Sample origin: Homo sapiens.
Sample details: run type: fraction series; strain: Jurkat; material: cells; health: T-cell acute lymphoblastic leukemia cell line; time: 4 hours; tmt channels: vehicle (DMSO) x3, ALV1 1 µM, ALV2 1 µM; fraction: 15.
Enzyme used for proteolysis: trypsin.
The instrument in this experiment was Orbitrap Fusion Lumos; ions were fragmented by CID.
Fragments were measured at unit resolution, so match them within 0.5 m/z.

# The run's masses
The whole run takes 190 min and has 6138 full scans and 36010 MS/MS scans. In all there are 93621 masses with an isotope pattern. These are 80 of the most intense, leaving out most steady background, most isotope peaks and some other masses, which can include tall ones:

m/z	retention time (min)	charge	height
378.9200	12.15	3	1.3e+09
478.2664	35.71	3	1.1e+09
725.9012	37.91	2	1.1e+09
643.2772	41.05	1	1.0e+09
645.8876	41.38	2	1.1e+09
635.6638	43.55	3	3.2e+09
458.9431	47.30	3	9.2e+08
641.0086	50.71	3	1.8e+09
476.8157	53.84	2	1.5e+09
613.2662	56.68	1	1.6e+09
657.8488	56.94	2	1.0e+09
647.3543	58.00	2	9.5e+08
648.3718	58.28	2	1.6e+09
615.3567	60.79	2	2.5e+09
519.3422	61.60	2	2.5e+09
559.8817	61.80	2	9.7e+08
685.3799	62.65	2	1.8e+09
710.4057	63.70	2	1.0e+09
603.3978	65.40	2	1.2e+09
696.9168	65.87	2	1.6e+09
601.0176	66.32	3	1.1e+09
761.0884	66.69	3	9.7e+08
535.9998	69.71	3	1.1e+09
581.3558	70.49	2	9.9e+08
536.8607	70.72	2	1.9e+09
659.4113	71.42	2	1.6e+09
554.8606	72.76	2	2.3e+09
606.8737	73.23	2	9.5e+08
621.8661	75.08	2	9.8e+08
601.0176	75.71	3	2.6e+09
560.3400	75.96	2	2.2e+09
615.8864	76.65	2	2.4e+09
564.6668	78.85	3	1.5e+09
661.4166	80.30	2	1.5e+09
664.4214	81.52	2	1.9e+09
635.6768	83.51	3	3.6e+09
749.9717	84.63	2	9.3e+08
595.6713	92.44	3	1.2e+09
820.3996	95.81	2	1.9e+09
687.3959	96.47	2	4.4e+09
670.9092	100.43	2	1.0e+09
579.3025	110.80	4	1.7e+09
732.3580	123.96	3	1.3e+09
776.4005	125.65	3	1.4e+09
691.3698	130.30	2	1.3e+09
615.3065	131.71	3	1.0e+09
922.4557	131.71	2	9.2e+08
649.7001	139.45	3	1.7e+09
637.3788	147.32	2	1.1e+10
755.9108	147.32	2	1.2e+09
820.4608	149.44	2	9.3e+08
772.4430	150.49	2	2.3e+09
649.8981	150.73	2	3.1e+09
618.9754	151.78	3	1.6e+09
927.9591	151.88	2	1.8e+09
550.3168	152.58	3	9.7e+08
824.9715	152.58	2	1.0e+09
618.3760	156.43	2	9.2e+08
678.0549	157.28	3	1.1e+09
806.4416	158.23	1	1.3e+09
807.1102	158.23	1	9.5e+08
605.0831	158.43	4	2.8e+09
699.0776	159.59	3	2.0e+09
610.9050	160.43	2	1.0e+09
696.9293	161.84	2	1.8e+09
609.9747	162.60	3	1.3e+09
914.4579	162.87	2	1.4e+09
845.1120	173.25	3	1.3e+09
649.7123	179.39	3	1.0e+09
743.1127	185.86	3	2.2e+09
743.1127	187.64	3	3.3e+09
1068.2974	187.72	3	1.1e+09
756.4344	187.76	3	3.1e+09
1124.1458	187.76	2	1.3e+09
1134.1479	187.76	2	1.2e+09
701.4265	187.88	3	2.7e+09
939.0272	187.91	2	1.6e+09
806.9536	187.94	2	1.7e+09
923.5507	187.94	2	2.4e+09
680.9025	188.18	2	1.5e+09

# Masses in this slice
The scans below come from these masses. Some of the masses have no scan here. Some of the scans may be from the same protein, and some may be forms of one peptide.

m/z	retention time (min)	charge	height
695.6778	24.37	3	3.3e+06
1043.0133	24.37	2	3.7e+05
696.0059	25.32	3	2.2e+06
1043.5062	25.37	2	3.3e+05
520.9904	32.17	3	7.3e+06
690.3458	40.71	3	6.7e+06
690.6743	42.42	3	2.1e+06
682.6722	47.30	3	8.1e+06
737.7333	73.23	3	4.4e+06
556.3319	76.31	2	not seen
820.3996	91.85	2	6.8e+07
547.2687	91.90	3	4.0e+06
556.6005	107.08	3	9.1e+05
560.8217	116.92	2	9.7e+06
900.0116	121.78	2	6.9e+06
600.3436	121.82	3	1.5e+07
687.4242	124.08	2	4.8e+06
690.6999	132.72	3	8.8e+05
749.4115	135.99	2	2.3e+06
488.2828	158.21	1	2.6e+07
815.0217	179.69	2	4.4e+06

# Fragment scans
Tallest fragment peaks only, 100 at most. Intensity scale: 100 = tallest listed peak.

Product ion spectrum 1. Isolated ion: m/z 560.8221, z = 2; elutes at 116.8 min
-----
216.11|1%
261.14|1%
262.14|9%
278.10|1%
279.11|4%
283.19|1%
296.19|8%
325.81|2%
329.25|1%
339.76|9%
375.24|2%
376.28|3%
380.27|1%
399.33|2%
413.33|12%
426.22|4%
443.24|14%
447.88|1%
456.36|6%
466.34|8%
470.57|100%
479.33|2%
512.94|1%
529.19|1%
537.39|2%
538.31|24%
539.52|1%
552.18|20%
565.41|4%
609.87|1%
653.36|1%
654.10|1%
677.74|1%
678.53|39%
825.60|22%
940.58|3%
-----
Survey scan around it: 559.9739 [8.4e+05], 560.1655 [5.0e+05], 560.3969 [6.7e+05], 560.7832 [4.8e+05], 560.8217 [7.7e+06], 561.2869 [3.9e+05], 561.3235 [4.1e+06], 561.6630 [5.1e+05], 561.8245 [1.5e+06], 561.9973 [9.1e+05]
Rank 1: (tmt)-VHVIFNY
Estimated confidence: 99%
From: Calreticulin (CALR, P27797)
Ions assigned:
  279.11 y2-17
  296.19 y2
  329.25 b1
  339.76 b4(2+)
  413.33 b5(2+)
  426.22 y3-17
  443.24 y3
  466.34 b2
  470.57 b6(2+)
  537.39 a3
  538.31 y4-18
  552.18 precursor-18(2+)
  565.41 b3
  678.53 b4
  825.60 b5

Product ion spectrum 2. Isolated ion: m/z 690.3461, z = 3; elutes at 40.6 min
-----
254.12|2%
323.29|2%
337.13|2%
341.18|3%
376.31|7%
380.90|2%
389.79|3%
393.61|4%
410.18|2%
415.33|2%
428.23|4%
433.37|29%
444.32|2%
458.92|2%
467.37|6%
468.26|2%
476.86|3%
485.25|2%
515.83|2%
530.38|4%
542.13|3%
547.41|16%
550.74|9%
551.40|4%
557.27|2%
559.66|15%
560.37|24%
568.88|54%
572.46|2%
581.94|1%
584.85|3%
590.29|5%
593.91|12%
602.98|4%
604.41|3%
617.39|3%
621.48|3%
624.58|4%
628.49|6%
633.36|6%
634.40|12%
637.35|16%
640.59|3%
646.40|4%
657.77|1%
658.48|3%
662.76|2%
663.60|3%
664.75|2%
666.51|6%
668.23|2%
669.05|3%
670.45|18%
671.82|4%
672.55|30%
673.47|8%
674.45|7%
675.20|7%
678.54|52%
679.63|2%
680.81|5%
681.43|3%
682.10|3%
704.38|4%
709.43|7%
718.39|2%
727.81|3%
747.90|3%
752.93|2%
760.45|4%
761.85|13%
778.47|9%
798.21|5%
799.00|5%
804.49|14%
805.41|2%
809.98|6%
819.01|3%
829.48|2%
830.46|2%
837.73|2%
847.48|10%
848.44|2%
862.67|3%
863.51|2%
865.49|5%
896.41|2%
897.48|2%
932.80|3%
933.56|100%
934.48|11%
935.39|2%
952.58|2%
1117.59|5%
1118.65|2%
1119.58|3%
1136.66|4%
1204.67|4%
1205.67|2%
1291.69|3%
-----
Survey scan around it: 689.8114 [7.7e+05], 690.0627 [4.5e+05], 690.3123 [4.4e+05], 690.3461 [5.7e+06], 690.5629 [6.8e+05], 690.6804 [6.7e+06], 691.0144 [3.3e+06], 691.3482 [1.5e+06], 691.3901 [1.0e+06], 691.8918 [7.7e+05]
Rank 1: (tmt)-MNESLEPSSSSGSNGK(tmt)
Estimated confidence: 99%
From: Ras-related protein Rab-3D (RAB3D, O95716)
Ions assigned:
  376.31 y1
  433.37 y2
  476.86 y8(2+)
  530.38 y3-17
  547.41 y3
  550.74 b8-18(2+) or b8-17(2+)
  568.88 y10(2+)
  593.91 b9-18(2+)
  604.41 b3
  617.39 y4-17
  633.36 y11(2+)
  634.40 y4
  637.35 b10-18(2+)
  646.40 b10(2+)
  718.39 b12(2+)
  760.45 y6-18
  761.85 b13(2+)
  778.47 y6
  804.49 b5
  805.41 b5 M+1
  819.01 b14(2+)
  847.48 b15(2+) or y7-18
  865.49 y7
  933.56 b6
  934.48 b6 M+1
  952.58 y8
  1117.59 b8
  1136.66 y10
  1204.67 b9
  1205.67 b9 M+1
  1291.69 b10

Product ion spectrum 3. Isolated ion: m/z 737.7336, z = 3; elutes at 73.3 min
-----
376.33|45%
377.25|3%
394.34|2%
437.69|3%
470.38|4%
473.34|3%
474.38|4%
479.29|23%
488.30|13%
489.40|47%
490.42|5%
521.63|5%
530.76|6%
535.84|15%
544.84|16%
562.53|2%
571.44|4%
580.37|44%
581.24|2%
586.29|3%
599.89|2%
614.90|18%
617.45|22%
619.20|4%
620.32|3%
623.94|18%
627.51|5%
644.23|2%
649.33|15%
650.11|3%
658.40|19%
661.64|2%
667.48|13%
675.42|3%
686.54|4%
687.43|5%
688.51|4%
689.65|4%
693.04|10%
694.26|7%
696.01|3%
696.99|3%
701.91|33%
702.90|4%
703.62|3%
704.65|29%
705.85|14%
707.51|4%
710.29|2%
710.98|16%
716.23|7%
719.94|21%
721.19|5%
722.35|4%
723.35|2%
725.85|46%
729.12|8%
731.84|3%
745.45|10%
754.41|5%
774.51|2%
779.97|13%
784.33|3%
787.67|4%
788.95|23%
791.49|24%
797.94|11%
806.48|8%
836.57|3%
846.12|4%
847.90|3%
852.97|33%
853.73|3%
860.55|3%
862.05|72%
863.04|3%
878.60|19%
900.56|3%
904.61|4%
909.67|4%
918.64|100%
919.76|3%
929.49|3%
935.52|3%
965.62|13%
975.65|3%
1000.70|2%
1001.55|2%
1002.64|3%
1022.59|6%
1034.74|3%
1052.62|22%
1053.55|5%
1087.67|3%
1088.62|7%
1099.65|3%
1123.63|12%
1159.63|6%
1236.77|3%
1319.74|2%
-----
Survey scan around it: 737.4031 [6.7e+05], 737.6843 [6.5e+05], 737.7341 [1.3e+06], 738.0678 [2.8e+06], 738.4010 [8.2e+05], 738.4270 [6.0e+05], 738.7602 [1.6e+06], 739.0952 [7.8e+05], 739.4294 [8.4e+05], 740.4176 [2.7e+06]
Rank 1: (tmt)-FIHC(cam)STIASSSSSQLK(tmt)
Estimated confidence: 99%
From: Oxidative stress-responsive serine-rich protein 1 (OSER1, Q9NX31)
Ions assigned:
  376.33 y1
  488.30 b6(2+)
  489.40 y2
  544.84 b7(2+)
  580.37 b8(2+)
  614.90 b9-18(2+)
  617.45 y3
  623.94 b9(2+)
  627.51 b3
  658.40 b10-18(2+)
  667.48 b10(2+)
  687.43 y4-17
  701.91 b11-18(2+)
  710.98 b11(2+)
  745.45 b12-18(2+)
  754.41 b12(2+)
  774.51 y5-17
  788.95 b13-18(2+)
  791.49 y5
  797.94 b13(2+)
  860.55 y6-18
  878.60 y6
  918.64 b15(2+)
  965.62 y7
  975.65 b6
  1052.62 y8
  1053.55 y8 M+1
  1088.62 b7
  1123.63 y9
  1159.63 b8
  1236.77 y10

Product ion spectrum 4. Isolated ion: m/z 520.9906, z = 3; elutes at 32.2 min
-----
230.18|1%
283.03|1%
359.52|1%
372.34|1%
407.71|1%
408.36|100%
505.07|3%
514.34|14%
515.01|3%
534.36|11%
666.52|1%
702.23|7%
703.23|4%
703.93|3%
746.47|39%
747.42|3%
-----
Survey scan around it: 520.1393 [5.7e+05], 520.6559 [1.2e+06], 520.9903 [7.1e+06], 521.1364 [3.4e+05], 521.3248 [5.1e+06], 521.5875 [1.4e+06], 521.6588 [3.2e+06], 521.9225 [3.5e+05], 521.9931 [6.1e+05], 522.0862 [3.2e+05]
Rank 1: (tmt)-IK(tmt)DPDASK(tmt)
Estimated confidence: 65%
From: Calreticulin (CALR, P27797), if the peptide is right
Ions assigned:
  408.36 b3(2+)
  514.34 b5(2+)
  534.36 y3
  746.47 y5
  747.42 y5 M+1

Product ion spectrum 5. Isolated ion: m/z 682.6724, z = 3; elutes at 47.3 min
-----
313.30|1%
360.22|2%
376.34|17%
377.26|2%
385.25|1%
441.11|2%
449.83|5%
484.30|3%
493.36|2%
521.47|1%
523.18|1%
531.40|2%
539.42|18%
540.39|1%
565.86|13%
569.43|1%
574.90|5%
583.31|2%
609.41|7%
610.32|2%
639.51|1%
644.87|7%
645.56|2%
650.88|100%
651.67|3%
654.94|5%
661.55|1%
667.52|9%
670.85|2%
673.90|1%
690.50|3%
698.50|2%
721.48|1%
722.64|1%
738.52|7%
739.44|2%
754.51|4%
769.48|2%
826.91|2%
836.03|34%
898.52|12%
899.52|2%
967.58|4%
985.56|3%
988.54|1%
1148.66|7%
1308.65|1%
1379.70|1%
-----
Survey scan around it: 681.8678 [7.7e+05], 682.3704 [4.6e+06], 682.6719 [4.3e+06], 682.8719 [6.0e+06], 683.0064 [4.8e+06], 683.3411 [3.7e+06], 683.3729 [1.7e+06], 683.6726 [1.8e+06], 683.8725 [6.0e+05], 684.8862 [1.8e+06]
Rank 1: (tmt)-NPQEAESYC(cam)AQYK(tmt)
Estimated confidence: 99%
From: Neuronal acetylcholine receptor subunit alpha-9 (CHRNA9, Q9UGM1)
Ions assigned:
  376.34 y1
  377.26 y1 M+1
  484.30 b7-18(2+)
  493.36 b7(2+)
  539.42 y2
  540.39 y2 M+1
  565.86 b8-18(2+) or y7-18(2+)
  569.43 b3
  654.94 b9(2+)
  667.52 y3
  690.50 b10(2+)
  698.50 b4
  738.52 y4
  739.44 y4 M+1
  754.51 b11(2+)
  769.48 b5
  836.03 b12(2+)
  898.52 y5 or b6
  967.58 b7-18
  985.56 b7
  1308.65 b9
  1379.70 b10

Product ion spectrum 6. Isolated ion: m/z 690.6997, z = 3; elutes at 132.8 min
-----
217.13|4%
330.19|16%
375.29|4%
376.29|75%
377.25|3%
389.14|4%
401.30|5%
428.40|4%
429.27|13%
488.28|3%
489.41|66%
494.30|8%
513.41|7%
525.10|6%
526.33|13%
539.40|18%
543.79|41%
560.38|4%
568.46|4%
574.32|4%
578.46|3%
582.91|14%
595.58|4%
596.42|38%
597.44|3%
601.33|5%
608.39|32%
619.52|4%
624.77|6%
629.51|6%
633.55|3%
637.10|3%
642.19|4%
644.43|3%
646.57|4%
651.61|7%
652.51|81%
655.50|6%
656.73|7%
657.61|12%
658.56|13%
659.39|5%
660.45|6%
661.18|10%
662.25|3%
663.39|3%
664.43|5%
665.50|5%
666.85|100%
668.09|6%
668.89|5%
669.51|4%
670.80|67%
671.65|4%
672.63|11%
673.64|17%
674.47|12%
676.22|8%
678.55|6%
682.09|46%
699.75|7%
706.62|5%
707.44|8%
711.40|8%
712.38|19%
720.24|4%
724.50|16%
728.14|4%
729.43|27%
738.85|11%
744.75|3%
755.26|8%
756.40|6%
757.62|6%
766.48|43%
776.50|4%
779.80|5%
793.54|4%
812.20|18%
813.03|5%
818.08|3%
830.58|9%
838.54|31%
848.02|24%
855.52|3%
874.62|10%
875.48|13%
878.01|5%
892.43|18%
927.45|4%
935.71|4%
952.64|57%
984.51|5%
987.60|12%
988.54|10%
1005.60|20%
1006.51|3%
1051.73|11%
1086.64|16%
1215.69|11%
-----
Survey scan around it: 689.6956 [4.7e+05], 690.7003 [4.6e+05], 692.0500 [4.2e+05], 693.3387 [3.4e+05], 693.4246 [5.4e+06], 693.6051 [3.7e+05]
Rank 1: (tmt)-IATEDDLVEMQGYK(tmt)
Estimated confidence: 90%
From: Mitofusin-1 (MFN1, Q8IWA4)
Ions assigned:
  376.29 y1
  377.25 y1 M+1
  494.30 b7(2+)
  539.40 y2
  543.79 b8(2+)
  596.42 y3
  597.44 y3 M+1
  608.39 b9(2+)
  644.43 b4
  707.44 y4-17
  724.50 y4
  766.48 b12(2+)
  848.02 b13(2+)
  855.52 y5
  874.62 b6
  984.51 y6
  987.60 b7
  1086.64 b8
  1215.69 b9

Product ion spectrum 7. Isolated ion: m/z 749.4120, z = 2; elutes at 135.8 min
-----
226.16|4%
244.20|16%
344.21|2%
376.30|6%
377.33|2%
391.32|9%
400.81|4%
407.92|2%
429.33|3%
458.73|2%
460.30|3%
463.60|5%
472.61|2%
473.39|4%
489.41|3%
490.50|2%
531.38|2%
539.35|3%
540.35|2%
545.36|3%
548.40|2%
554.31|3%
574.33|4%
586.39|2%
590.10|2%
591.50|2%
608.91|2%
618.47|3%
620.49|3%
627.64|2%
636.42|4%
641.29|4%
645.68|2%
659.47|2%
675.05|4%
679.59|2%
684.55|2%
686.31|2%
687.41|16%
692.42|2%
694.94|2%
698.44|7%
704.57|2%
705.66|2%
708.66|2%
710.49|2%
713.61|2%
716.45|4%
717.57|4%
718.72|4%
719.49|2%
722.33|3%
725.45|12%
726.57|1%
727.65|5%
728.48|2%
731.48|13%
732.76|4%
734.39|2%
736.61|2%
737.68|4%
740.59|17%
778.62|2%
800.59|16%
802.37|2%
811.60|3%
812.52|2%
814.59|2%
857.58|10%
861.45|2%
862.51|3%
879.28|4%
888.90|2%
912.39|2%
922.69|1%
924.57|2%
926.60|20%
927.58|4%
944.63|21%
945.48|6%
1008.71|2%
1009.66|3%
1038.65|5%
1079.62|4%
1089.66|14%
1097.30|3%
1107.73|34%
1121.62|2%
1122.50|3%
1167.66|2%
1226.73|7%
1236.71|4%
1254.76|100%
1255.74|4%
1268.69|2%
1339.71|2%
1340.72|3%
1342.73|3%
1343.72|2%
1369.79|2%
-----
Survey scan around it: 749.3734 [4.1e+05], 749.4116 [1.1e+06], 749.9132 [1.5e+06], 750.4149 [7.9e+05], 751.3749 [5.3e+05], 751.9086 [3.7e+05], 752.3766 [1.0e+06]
Rank 1: (tmt)-M(ox)LERSFSARR
Estimated confidence: 75%
From: Zinc finger and BTB domain-containing protein 41 (ZBTB41, Q5SVQ8), if the peptide is right
Ions assigned:
  489.41 y4
  618.47 y5-18
  636.42 y5
  740.59 precursor-18(2+)
  1009.66 b6
  1079.62 b7-17
  1167.66 b8

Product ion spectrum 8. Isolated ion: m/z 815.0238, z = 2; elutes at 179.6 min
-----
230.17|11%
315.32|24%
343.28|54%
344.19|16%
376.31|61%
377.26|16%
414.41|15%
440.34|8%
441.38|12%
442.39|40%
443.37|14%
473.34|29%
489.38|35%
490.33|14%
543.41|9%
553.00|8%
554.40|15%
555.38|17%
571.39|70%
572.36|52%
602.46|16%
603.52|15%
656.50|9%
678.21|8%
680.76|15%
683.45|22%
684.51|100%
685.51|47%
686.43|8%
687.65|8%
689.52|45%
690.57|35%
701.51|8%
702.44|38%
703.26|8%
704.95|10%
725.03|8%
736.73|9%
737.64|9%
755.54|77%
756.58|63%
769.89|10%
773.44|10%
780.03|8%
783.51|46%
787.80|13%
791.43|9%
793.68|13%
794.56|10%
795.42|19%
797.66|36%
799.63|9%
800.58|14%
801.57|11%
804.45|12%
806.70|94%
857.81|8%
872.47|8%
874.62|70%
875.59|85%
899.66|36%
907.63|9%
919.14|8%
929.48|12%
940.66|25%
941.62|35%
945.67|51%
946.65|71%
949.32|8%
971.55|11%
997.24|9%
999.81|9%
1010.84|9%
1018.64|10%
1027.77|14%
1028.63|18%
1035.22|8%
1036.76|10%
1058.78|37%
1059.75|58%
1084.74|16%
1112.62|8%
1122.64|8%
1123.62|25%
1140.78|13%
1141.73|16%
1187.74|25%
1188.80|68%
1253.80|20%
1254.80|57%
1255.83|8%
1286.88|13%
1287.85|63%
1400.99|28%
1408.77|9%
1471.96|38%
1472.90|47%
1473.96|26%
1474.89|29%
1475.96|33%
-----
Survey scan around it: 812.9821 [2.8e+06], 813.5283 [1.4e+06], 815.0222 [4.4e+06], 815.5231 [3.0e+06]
Rank 1: (tmt)-LVELAGQSLLK(tmt)
Estimated confidence: 99%
From: Melanoma antigen preferentially expressed in tumors (PRAME, P78395)
Ions assigned:
  315.32 a1
  343.28 b1
  376.31 y1
  377.26 y1 M+1
  414.41 a2
  442.39 b2
  443.37 b2 M+1
  473.34 y7(2+)
  489.38 y2
  490.33 y2 M+1
  543.41 a3
  571.39 b3
  602.46 y3
  656.50 a4
  684.51 b4
  685.51 b4 M+1
  689.52 y4
  755.54 b5
  800.58 y5-17
  874.62 y6
  940.66 b7
  945.67 y7
  1027.77 b8
  1058.78 y8
  1112.62 a9
  1122.64 b9-18
  1123.62 b9-17
  1140.78 b9
  1187.74 y9
  1253.80 b10
  1286.88 y10

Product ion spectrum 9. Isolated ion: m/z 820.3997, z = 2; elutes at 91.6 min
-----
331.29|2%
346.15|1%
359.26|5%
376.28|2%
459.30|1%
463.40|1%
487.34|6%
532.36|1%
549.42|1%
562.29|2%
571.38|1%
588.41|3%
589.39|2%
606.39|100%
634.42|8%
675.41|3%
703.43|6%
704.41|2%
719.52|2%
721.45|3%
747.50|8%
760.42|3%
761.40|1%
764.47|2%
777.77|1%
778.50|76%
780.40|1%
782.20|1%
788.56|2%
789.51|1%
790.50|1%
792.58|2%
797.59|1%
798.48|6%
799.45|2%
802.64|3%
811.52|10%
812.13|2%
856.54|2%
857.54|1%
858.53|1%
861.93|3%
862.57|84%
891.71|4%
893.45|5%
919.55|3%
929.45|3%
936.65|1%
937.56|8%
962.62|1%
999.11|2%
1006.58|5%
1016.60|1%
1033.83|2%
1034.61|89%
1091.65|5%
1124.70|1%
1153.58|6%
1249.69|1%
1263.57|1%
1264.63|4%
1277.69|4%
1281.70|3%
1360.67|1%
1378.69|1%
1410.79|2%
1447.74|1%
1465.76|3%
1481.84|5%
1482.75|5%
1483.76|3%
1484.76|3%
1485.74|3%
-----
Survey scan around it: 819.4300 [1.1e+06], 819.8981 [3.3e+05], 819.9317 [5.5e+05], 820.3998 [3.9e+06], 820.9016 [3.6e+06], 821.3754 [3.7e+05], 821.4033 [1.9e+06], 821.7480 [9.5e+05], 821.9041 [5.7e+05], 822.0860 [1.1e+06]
Rank 1: (tmt)-EQFLDGDGWTSR
Estimated confidence: 99%
From: Calreticulin (CALR, P27797)
Ions assigned:
  359.26 b1
  487.34 b2
  588.41 y5-18
  606.39 y5 or a3
  634.42 b3
  703.43 y6-18
  721.45 y6
  747.50 b4
  760.42 y7-18
  778.50 y7
  811.52 precursor-18(2+)
  862.57 b5
  893.45 y8
  919.55 b6
  1034.61 b7
  1091.65 b8
  1153.58 y10
  1264.63 y11-17
  1277.69 b9
  1281.70 y11
  1465.76 b11

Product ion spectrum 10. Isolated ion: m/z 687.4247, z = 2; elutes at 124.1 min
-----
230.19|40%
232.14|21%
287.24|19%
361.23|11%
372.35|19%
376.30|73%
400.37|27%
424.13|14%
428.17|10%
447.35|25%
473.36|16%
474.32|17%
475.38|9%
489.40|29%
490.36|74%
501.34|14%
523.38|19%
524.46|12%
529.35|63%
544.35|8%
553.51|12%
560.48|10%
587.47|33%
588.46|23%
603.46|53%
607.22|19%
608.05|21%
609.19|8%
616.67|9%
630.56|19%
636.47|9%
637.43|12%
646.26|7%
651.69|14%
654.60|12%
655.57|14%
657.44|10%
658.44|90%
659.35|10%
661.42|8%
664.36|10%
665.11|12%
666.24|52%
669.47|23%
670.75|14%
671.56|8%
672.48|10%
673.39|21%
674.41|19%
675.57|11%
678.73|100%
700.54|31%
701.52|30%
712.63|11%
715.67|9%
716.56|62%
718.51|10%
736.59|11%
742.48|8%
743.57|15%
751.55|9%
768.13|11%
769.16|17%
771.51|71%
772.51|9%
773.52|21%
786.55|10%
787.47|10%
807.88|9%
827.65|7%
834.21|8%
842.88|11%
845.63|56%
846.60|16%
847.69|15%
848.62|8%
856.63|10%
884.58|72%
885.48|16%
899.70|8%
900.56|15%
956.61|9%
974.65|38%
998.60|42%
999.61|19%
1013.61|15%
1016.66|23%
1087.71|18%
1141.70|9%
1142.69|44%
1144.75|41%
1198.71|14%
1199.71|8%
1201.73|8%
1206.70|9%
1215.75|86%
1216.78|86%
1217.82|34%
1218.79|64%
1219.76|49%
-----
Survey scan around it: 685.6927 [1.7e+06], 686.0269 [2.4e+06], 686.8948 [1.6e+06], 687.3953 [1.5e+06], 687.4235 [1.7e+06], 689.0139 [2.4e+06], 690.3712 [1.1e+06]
Rank 1: (tmt)-GLEELINK(tmt)
Estimated confidence: 99%
From: Schlafen family member 11 (SLFN11, Q7Z7L1)
Ions assigned:
  287.24 b1
  372.35 a2
  376.30 y1
  400.37 b2
  473.36 y2-17
  490.36 y2
  501.34 a3
  529.35 b3
  544.35 y7(2+)
  603.46 y3
  658.44 b4
  659.35 b4 M+1
  678.73 precursor-18(2+)
  716.56 y4
  771.51 b5
  772.51 b5 M+1
  827.65 y5-18
  845.63 y5
  846.60 y5 M+1
  884.58 b6
  885.48 b6 M+1
  956.61 y6-18
  974.65 y6
  998.60 b7
  999.61 b7 M+1
  1087.71 y7

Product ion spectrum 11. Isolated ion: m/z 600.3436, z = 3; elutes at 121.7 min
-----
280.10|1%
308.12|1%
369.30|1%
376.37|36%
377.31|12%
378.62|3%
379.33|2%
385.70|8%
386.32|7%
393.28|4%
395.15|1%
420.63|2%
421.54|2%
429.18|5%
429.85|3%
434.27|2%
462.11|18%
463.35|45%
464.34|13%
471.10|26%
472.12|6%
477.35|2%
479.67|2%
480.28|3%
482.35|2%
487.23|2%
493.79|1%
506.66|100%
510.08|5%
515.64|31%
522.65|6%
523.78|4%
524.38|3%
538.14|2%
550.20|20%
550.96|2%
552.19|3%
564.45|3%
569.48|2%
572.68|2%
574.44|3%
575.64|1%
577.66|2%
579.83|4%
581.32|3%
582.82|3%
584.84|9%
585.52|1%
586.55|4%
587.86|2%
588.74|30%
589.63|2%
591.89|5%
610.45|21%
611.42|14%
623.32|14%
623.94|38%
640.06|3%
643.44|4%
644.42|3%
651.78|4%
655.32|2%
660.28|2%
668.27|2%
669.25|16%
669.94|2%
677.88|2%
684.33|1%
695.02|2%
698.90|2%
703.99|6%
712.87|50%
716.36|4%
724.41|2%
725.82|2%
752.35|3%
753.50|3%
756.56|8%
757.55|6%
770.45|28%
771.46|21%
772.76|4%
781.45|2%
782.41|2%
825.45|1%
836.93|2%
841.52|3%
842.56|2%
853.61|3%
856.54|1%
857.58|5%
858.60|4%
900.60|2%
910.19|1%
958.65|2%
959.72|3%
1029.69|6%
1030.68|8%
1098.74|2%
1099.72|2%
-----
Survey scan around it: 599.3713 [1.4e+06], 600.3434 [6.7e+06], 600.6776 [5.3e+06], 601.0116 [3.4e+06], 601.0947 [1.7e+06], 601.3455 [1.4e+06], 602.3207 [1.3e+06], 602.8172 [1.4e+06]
Rank 1: (tmt)-TVNVITTAC(cam)FSK(tmt)
Estimated confidence: 99%
From: Protein SDA1 homolog (SDAD1, Q9NVU7)
Ions assigned:
  376.37 y1
  377.31 y1 M+1
  463.35 y2
  464.34 y2 M+1
  506.66 b8-18(2+)
  515.64 b8(2+)
  610.45 y3
  643.44 b4
  669.25 b10(2+)
  712.87 b11(2+)
  756.56 b5
  770.45 y4
  841.52 y5
  842.56 y5 M+1
  857.58 b6
  1029.69 b8

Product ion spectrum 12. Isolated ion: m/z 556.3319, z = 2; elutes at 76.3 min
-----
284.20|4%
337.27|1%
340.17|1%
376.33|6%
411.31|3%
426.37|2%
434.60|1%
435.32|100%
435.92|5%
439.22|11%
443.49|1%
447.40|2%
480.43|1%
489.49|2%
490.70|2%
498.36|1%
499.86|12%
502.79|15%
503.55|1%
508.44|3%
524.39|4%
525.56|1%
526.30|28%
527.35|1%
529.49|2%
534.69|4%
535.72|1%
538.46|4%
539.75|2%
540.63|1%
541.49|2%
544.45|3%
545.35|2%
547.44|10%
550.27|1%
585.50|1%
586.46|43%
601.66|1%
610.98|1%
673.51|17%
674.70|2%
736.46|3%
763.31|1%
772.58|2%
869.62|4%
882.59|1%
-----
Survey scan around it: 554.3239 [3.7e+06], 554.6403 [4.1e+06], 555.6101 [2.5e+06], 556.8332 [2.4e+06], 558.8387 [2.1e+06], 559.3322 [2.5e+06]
Rank 1: (ac)-AEPVSPLK(tmt)
Estimated confidence: 99%
From: Mitofusin-1 (MFN1, Q8IWA4)
Ions assigned:
  376.33 y1
  411.31 a4
  426.37 y6-18(2+)
  435.32 y6(2+)
  439.22 b4
  499.86 y7(2+)
  508.44 b5-18
  526.30 b5
  527.35 b5 M+1
  547.44 precursor-18(2+)
  586.46 y3
  673.51 y4
  674.70 y4 M+1
  736.46 b7
  869.62 y6

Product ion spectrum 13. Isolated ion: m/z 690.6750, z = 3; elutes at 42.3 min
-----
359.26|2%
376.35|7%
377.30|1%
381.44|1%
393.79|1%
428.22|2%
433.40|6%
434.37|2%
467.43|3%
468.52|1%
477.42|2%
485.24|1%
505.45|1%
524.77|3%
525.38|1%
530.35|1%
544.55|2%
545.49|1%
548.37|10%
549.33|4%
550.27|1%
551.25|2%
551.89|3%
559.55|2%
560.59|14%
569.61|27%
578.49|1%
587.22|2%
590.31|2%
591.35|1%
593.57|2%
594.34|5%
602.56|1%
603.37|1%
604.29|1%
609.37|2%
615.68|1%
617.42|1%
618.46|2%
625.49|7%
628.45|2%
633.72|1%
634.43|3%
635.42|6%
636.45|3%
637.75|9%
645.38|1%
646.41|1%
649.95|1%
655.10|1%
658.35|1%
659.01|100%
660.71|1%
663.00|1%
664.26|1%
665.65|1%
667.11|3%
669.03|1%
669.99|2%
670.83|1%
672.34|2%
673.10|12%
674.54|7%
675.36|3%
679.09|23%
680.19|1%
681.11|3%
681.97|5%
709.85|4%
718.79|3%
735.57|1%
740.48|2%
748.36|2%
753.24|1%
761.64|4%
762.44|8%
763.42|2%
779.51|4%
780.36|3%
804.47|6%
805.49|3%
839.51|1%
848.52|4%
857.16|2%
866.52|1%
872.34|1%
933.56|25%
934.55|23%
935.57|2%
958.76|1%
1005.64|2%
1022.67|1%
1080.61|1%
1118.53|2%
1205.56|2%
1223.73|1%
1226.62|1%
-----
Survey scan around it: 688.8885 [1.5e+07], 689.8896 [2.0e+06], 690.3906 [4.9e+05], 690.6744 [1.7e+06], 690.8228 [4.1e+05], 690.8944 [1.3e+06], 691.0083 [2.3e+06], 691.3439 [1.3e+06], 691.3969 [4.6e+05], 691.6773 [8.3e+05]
Against scan 2, this peptide measures about 0.99 Da heavier. Shared peaks include that scan's b5, b6, y1 and y2.
Rank 1: (tmt)-MNESLEPSSSSGSN(deam)GK(tmt)
Estimated confidence: 95%
From: Ras-related protein Rab-3D (RAB3D, O95716)
Ions assigned:
  376.35 y1
  377.30 y1 M+1
  433.40 y2
  434.37 y2 M+1
  548.37 y3
  549.33 y3 M+1
  560.59 y10-18(2+)
  569.61 y10(2+)
  618.46 y4-17
  635.42 y4
  636.45 y4 M+1
  637.75 b10-18(2+) or b10-17(2+)
  779.51 y6
  804.47 b5
  805.49 b5 M+1
  848.52 y7-18
  933.56 b6

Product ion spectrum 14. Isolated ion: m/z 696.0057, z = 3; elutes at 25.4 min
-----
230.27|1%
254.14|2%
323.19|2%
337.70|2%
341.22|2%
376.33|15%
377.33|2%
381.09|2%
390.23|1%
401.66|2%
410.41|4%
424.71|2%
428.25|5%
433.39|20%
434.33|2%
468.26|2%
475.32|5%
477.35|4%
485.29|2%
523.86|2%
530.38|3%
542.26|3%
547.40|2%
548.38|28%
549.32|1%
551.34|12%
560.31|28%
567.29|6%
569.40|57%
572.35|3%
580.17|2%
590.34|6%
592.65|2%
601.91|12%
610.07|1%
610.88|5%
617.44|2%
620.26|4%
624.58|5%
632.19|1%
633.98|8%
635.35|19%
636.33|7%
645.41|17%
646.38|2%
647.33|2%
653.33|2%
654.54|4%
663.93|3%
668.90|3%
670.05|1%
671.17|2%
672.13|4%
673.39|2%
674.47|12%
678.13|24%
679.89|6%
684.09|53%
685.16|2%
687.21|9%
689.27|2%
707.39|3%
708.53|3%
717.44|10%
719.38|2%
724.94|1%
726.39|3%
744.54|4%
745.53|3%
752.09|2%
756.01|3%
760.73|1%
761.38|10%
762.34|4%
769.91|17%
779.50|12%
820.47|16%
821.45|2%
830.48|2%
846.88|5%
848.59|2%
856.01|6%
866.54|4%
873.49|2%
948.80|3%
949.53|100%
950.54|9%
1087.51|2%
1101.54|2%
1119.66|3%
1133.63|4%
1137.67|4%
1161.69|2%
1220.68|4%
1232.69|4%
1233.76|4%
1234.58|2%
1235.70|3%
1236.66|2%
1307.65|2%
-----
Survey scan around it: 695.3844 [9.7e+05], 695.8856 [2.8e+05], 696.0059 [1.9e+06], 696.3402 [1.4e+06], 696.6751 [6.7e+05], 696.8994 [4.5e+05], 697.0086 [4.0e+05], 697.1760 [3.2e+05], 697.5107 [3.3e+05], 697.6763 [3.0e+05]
Compared with scan 13, the neutral mass is about 15.99 Da heavier. Recurring here: scan 13's y1, y2, y3, y4, y6 and y10(2+). Moved by the same mass: that scan's b5 to 820.47, b6 to 949.53.
Rank 1: (tmt)-M(ox)NESLEPSSSSGSN(deam)GK(tmt)
Estimated confidence: 98%
From: Ras-related protein Rab-3D (RAB3D, O95716)
Ions assigned:
  376.33 y1
  433.39 y2
  434.33 y2 M+1
  477.35 y8(2+)
  530.38 y3-18
  548.38 y3
  549.32 y3 M+1
  560.31 y10-18(2+)
  567.29 b8(2+)
  569.40 y10(2+)
  601.91 b9-18(2+)
  610.88 b9(2+)
  617.44 y4-18
  620.26 b3
  633.98 y11(2+)
  635.35 y4
  636.33 y4 M+1
  645.41 b10-18(2+)
  654.54 b10(2+)
  674.47 y5-18
  707.39 b4
  717.44 b12-18(2+)
  726.39 b12(2+)
  769.91 b13(2+)
  779.50 y6
  820.47 b5
  821.45 b5 M+1
  866.54 y7
  949.53 b6
  950.54 b6 M+1
  1133.63 b8
  1137.67 y10
  1220.68 b9
  1307.65 b10

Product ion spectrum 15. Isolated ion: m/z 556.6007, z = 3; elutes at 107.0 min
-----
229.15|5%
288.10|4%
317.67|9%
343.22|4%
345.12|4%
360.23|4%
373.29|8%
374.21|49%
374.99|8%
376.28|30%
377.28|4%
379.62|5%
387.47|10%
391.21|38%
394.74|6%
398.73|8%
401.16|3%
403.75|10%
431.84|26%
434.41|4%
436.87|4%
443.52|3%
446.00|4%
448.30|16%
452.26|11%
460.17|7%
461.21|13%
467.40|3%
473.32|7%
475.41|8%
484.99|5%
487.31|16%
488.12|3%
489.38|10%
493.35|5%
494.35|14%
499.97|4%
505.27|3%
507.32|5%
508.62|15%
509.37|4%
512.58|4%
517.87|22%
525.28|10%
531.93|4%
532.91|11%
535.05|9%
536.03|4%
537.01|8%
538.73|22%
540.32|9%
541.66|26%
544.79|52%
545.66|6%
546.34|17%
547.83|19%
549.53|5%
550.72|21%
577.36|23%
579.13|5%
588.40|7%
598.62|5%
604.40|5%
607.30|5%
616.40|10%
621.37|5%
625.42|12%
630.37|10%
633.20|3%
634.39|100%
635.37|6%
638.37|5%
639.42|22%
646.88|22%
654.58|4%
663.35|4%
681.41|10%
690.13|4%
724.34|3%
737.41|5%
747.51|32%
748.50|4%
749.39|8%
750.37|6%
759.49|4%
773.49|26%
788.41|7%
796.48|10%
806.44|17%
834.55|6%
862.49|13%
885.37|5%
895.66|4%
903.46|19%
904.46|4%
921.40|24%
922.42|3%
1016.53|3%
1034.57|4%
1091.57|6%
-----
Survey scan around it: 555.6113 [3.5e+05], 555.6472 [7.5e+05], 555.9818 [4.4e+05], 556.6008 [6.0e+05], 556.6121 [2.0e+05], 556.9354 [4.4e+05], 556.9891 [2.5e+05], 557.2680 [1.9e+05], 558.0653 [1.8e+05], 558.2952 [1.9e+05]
Compared with scan 9, the neutral mass is about 28.00 Da heavier. The peaks in common include that scan's b2, b5 and b8. Moved by the same mass: that scan's y6 to 749.39, y7 to 806.44, y8 to 921.40.
Rank 1: (tmt)-EQFLDGDGWTS(fo)R
Estimated confidence: 70%
Also possible: (tmt)-EQFLDGDGWT(fo)SR 20%
From: Calreticulin (CALR, P27797)
Ions assigned, taking the likeliest candidate:
  317.67 y5(2+) or b3(2+)
  373.29 y3-18
  374.21 y3-17 or b4(2+)
  391.21 y3
  403.75 y7(2+)
  461.21 y8(2+)
  487.31 b2
  488.12 b2 M+1
  517.87 y9(2+) or b7(2+)
  546.34 b8(2+)
  550.72 precursor-18(3+)
  577.36 y4
  616.40 b3-18 or y5-18
  630.37 b9-18(2+)
  634.39 y5 or b3
  639.42 b9(2+)
  747.51 b4 or b11(2+)
  749.39 y6
  806.44 y7
  862.49 b5
  903.46 y8-18
  904.46 y8-18 M+1
  921.40 y8
  922.42 y8 M+1
  1091.57 b8

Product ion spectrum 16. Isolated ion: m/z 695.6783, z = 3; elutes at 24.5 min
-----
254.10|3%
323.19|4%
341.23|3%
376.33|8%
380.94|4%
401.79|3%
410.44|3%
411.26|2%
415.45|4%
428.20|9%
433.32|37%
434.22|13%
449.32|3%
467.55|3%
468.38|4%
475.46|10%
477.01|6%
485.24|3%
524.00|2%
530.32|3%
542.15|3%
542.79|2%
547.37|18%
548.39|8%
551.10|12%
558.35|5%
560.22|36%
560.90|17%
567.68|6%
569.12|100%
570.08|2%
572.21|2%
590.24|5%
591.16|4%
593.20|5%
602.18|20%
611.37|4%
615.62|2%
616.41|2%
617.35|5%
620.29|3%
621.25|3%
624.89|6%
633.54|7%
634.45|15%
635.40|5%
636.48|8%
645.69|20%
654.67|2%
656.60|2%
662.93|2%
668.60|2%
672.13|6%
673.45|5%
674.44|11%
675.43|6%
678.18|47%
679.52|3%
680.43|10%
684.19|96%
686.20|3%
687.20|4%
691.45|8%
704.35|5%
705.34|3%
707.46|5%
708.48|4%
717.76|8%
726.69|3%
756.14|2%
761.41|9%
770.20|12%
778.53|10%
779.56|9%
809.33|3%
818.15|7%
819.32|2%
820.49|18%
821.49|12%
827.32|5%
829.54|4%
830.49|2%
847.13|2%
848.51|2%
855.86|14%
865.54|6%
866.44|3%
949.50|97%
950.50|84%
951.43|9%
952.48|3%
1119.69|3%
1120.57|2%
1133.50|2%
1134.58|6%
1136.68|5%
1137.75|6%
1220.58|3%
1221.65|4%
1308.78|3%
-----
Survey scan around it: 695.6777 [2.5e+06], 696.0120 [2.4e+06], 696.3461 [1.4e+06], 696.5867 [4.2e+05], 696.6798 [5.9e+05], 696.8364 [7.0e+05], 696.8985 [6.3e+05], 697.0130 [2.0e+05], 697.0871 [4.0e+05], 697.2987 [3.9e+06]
Relative to scan 14, this peptide measures about 0.98 Da lighter. The peaks in common include that scan's b8, b9, b13(2+), y1, y2, y8(2+), y10(2+) and y11(2+).
Rank 1: (tmt)-M(ox)NESLEPSSSSGSNGK(tmt)
Estimated confidence: 99%
From: Ras-related protein Rab-3D (RAB3D, O95716)
Ions assigned:
  376.33 y1
  433.32 y2
  434.22 y2 M+1
  475.46 b6(2+)
  477.01 y8(2+)
  530.32 y3-17
  547.37 y3
  548.39 y3 M+1
  569.12 y10(2+)
  616.41 y4-18
  620.29 b3
  633.54 y11(2+)
  634.45 y4
  635.40 y4 M+1
  673.45 y5-18
  674.44 y5-17
  675.43 y5-17 M+1
  691.45 y5
  707.46 b4
  770.20 b13(2+)
  778.53 y6
  820.49 b5
  821.49 b5 M+1
  848.51 y7-17
  855.86 b15(2+)
  865.54 y7
  866.44 y7 M+1
  949.50 b6
  1133.50 b8
  1136.68 y10
  1220.58 b9

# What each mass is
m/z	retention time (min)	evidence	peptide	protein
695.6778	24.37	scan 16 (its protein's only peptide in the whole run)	(tmt)-M(ox)NESLEPSSSSGSNGK(tmt)	RAB3D (rests on one peptide)
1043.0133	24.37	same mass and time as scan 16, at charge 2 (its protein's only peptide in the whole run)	(tmt)-M(ox)NESLEPSSSSGSNGK(tmt)	RAB3D (rests on one peptide)
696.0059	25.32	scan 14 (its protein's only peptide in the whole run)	(tmt)-M(ox)NESLEPSSSSGSN(deam)GK(tmt)	RAB3D (rests on one peptide)
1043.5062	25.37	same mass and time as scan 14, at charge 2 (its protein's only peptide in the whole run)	(tmt)-M(ox)NESLEPSSSSGSN(deam)GK(tmt)	RAB3D (rests on one peptide)
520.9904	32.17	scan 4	(tmt)-IK(tmt)DPDASK(tmt) (uncertain)	CALR, if the peptide is right
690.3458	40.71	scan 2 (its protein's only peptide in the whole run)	(tmt)-MNESLEPSSSSGSNGK(tmt)	RAB3D (rests on one peptide)
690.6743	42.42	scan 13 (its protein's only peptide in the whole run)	(tmt)-MNESLEPSSSSGSN(deam)GK(tmt)	RAB3D (rests on one peptide)
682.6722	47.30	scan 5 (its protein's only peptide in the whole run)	(tmt)-NPQEAESYC(cam)AQYK(tmt)	CHRNA9 (rests on one peptide)
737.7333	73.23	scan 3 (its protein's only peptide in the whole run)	(tmt)-FIHC(cam)STIASSSSSQLK(tmt)	OSER1 (rests on one peptide)
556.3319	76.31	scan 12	(ac)-AEPVSPLK(tmt)	MFN1
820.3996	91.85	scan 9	(tmt)-EQFLDGDGWTSR	CALR
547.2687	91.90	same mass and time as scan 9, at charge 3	(tmt)-EQFLDGDGWTSR	CALR
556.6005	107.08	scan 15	(tmt)-EQFLDGDGWTS(fo)R (site uncertain)	CALR
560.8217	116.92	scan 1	(tmt)-VHVIFNY	CALR
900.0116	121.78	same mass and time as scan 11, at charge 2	(tmt)-TVNVITTAC(cam)FSK(tmt)	SDAD1
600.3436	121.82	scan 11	(tmt)-TVNVITTAC(cam)FSK(tmt)	SDAD1
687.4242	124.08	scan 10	(tmt)-GLEELINK(tmt)	SLFN11
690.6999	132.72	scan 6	(tmt)-IATEDDLVEMQGYK(tmt)	MFN1
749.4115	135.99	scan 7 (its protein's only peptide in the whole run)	(tmt)-M(ox)LERSFSARR (uncertain)	ZBTB41, if the peptide is right (rests on one peptide)
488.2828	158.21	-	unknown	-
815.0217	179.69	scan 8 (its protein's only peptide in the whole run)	(tmt)-LVELAGQSLLK(tmt)	PRAME (rests on one peptide)

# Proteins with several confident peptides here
- Scans 1, 9 and 15: 2 peptides of Calreticulin (CALR, P27797). These scans cover residues 25-36 and 144-150 of its 417 residues. Scan 4 may belong here too.
- Scans 6 and 12: 2 peptides of Mitofusin-1 (MFN1, Q8IWA4). These scans cover residues 2-9 and 48-61 of its 741 residues.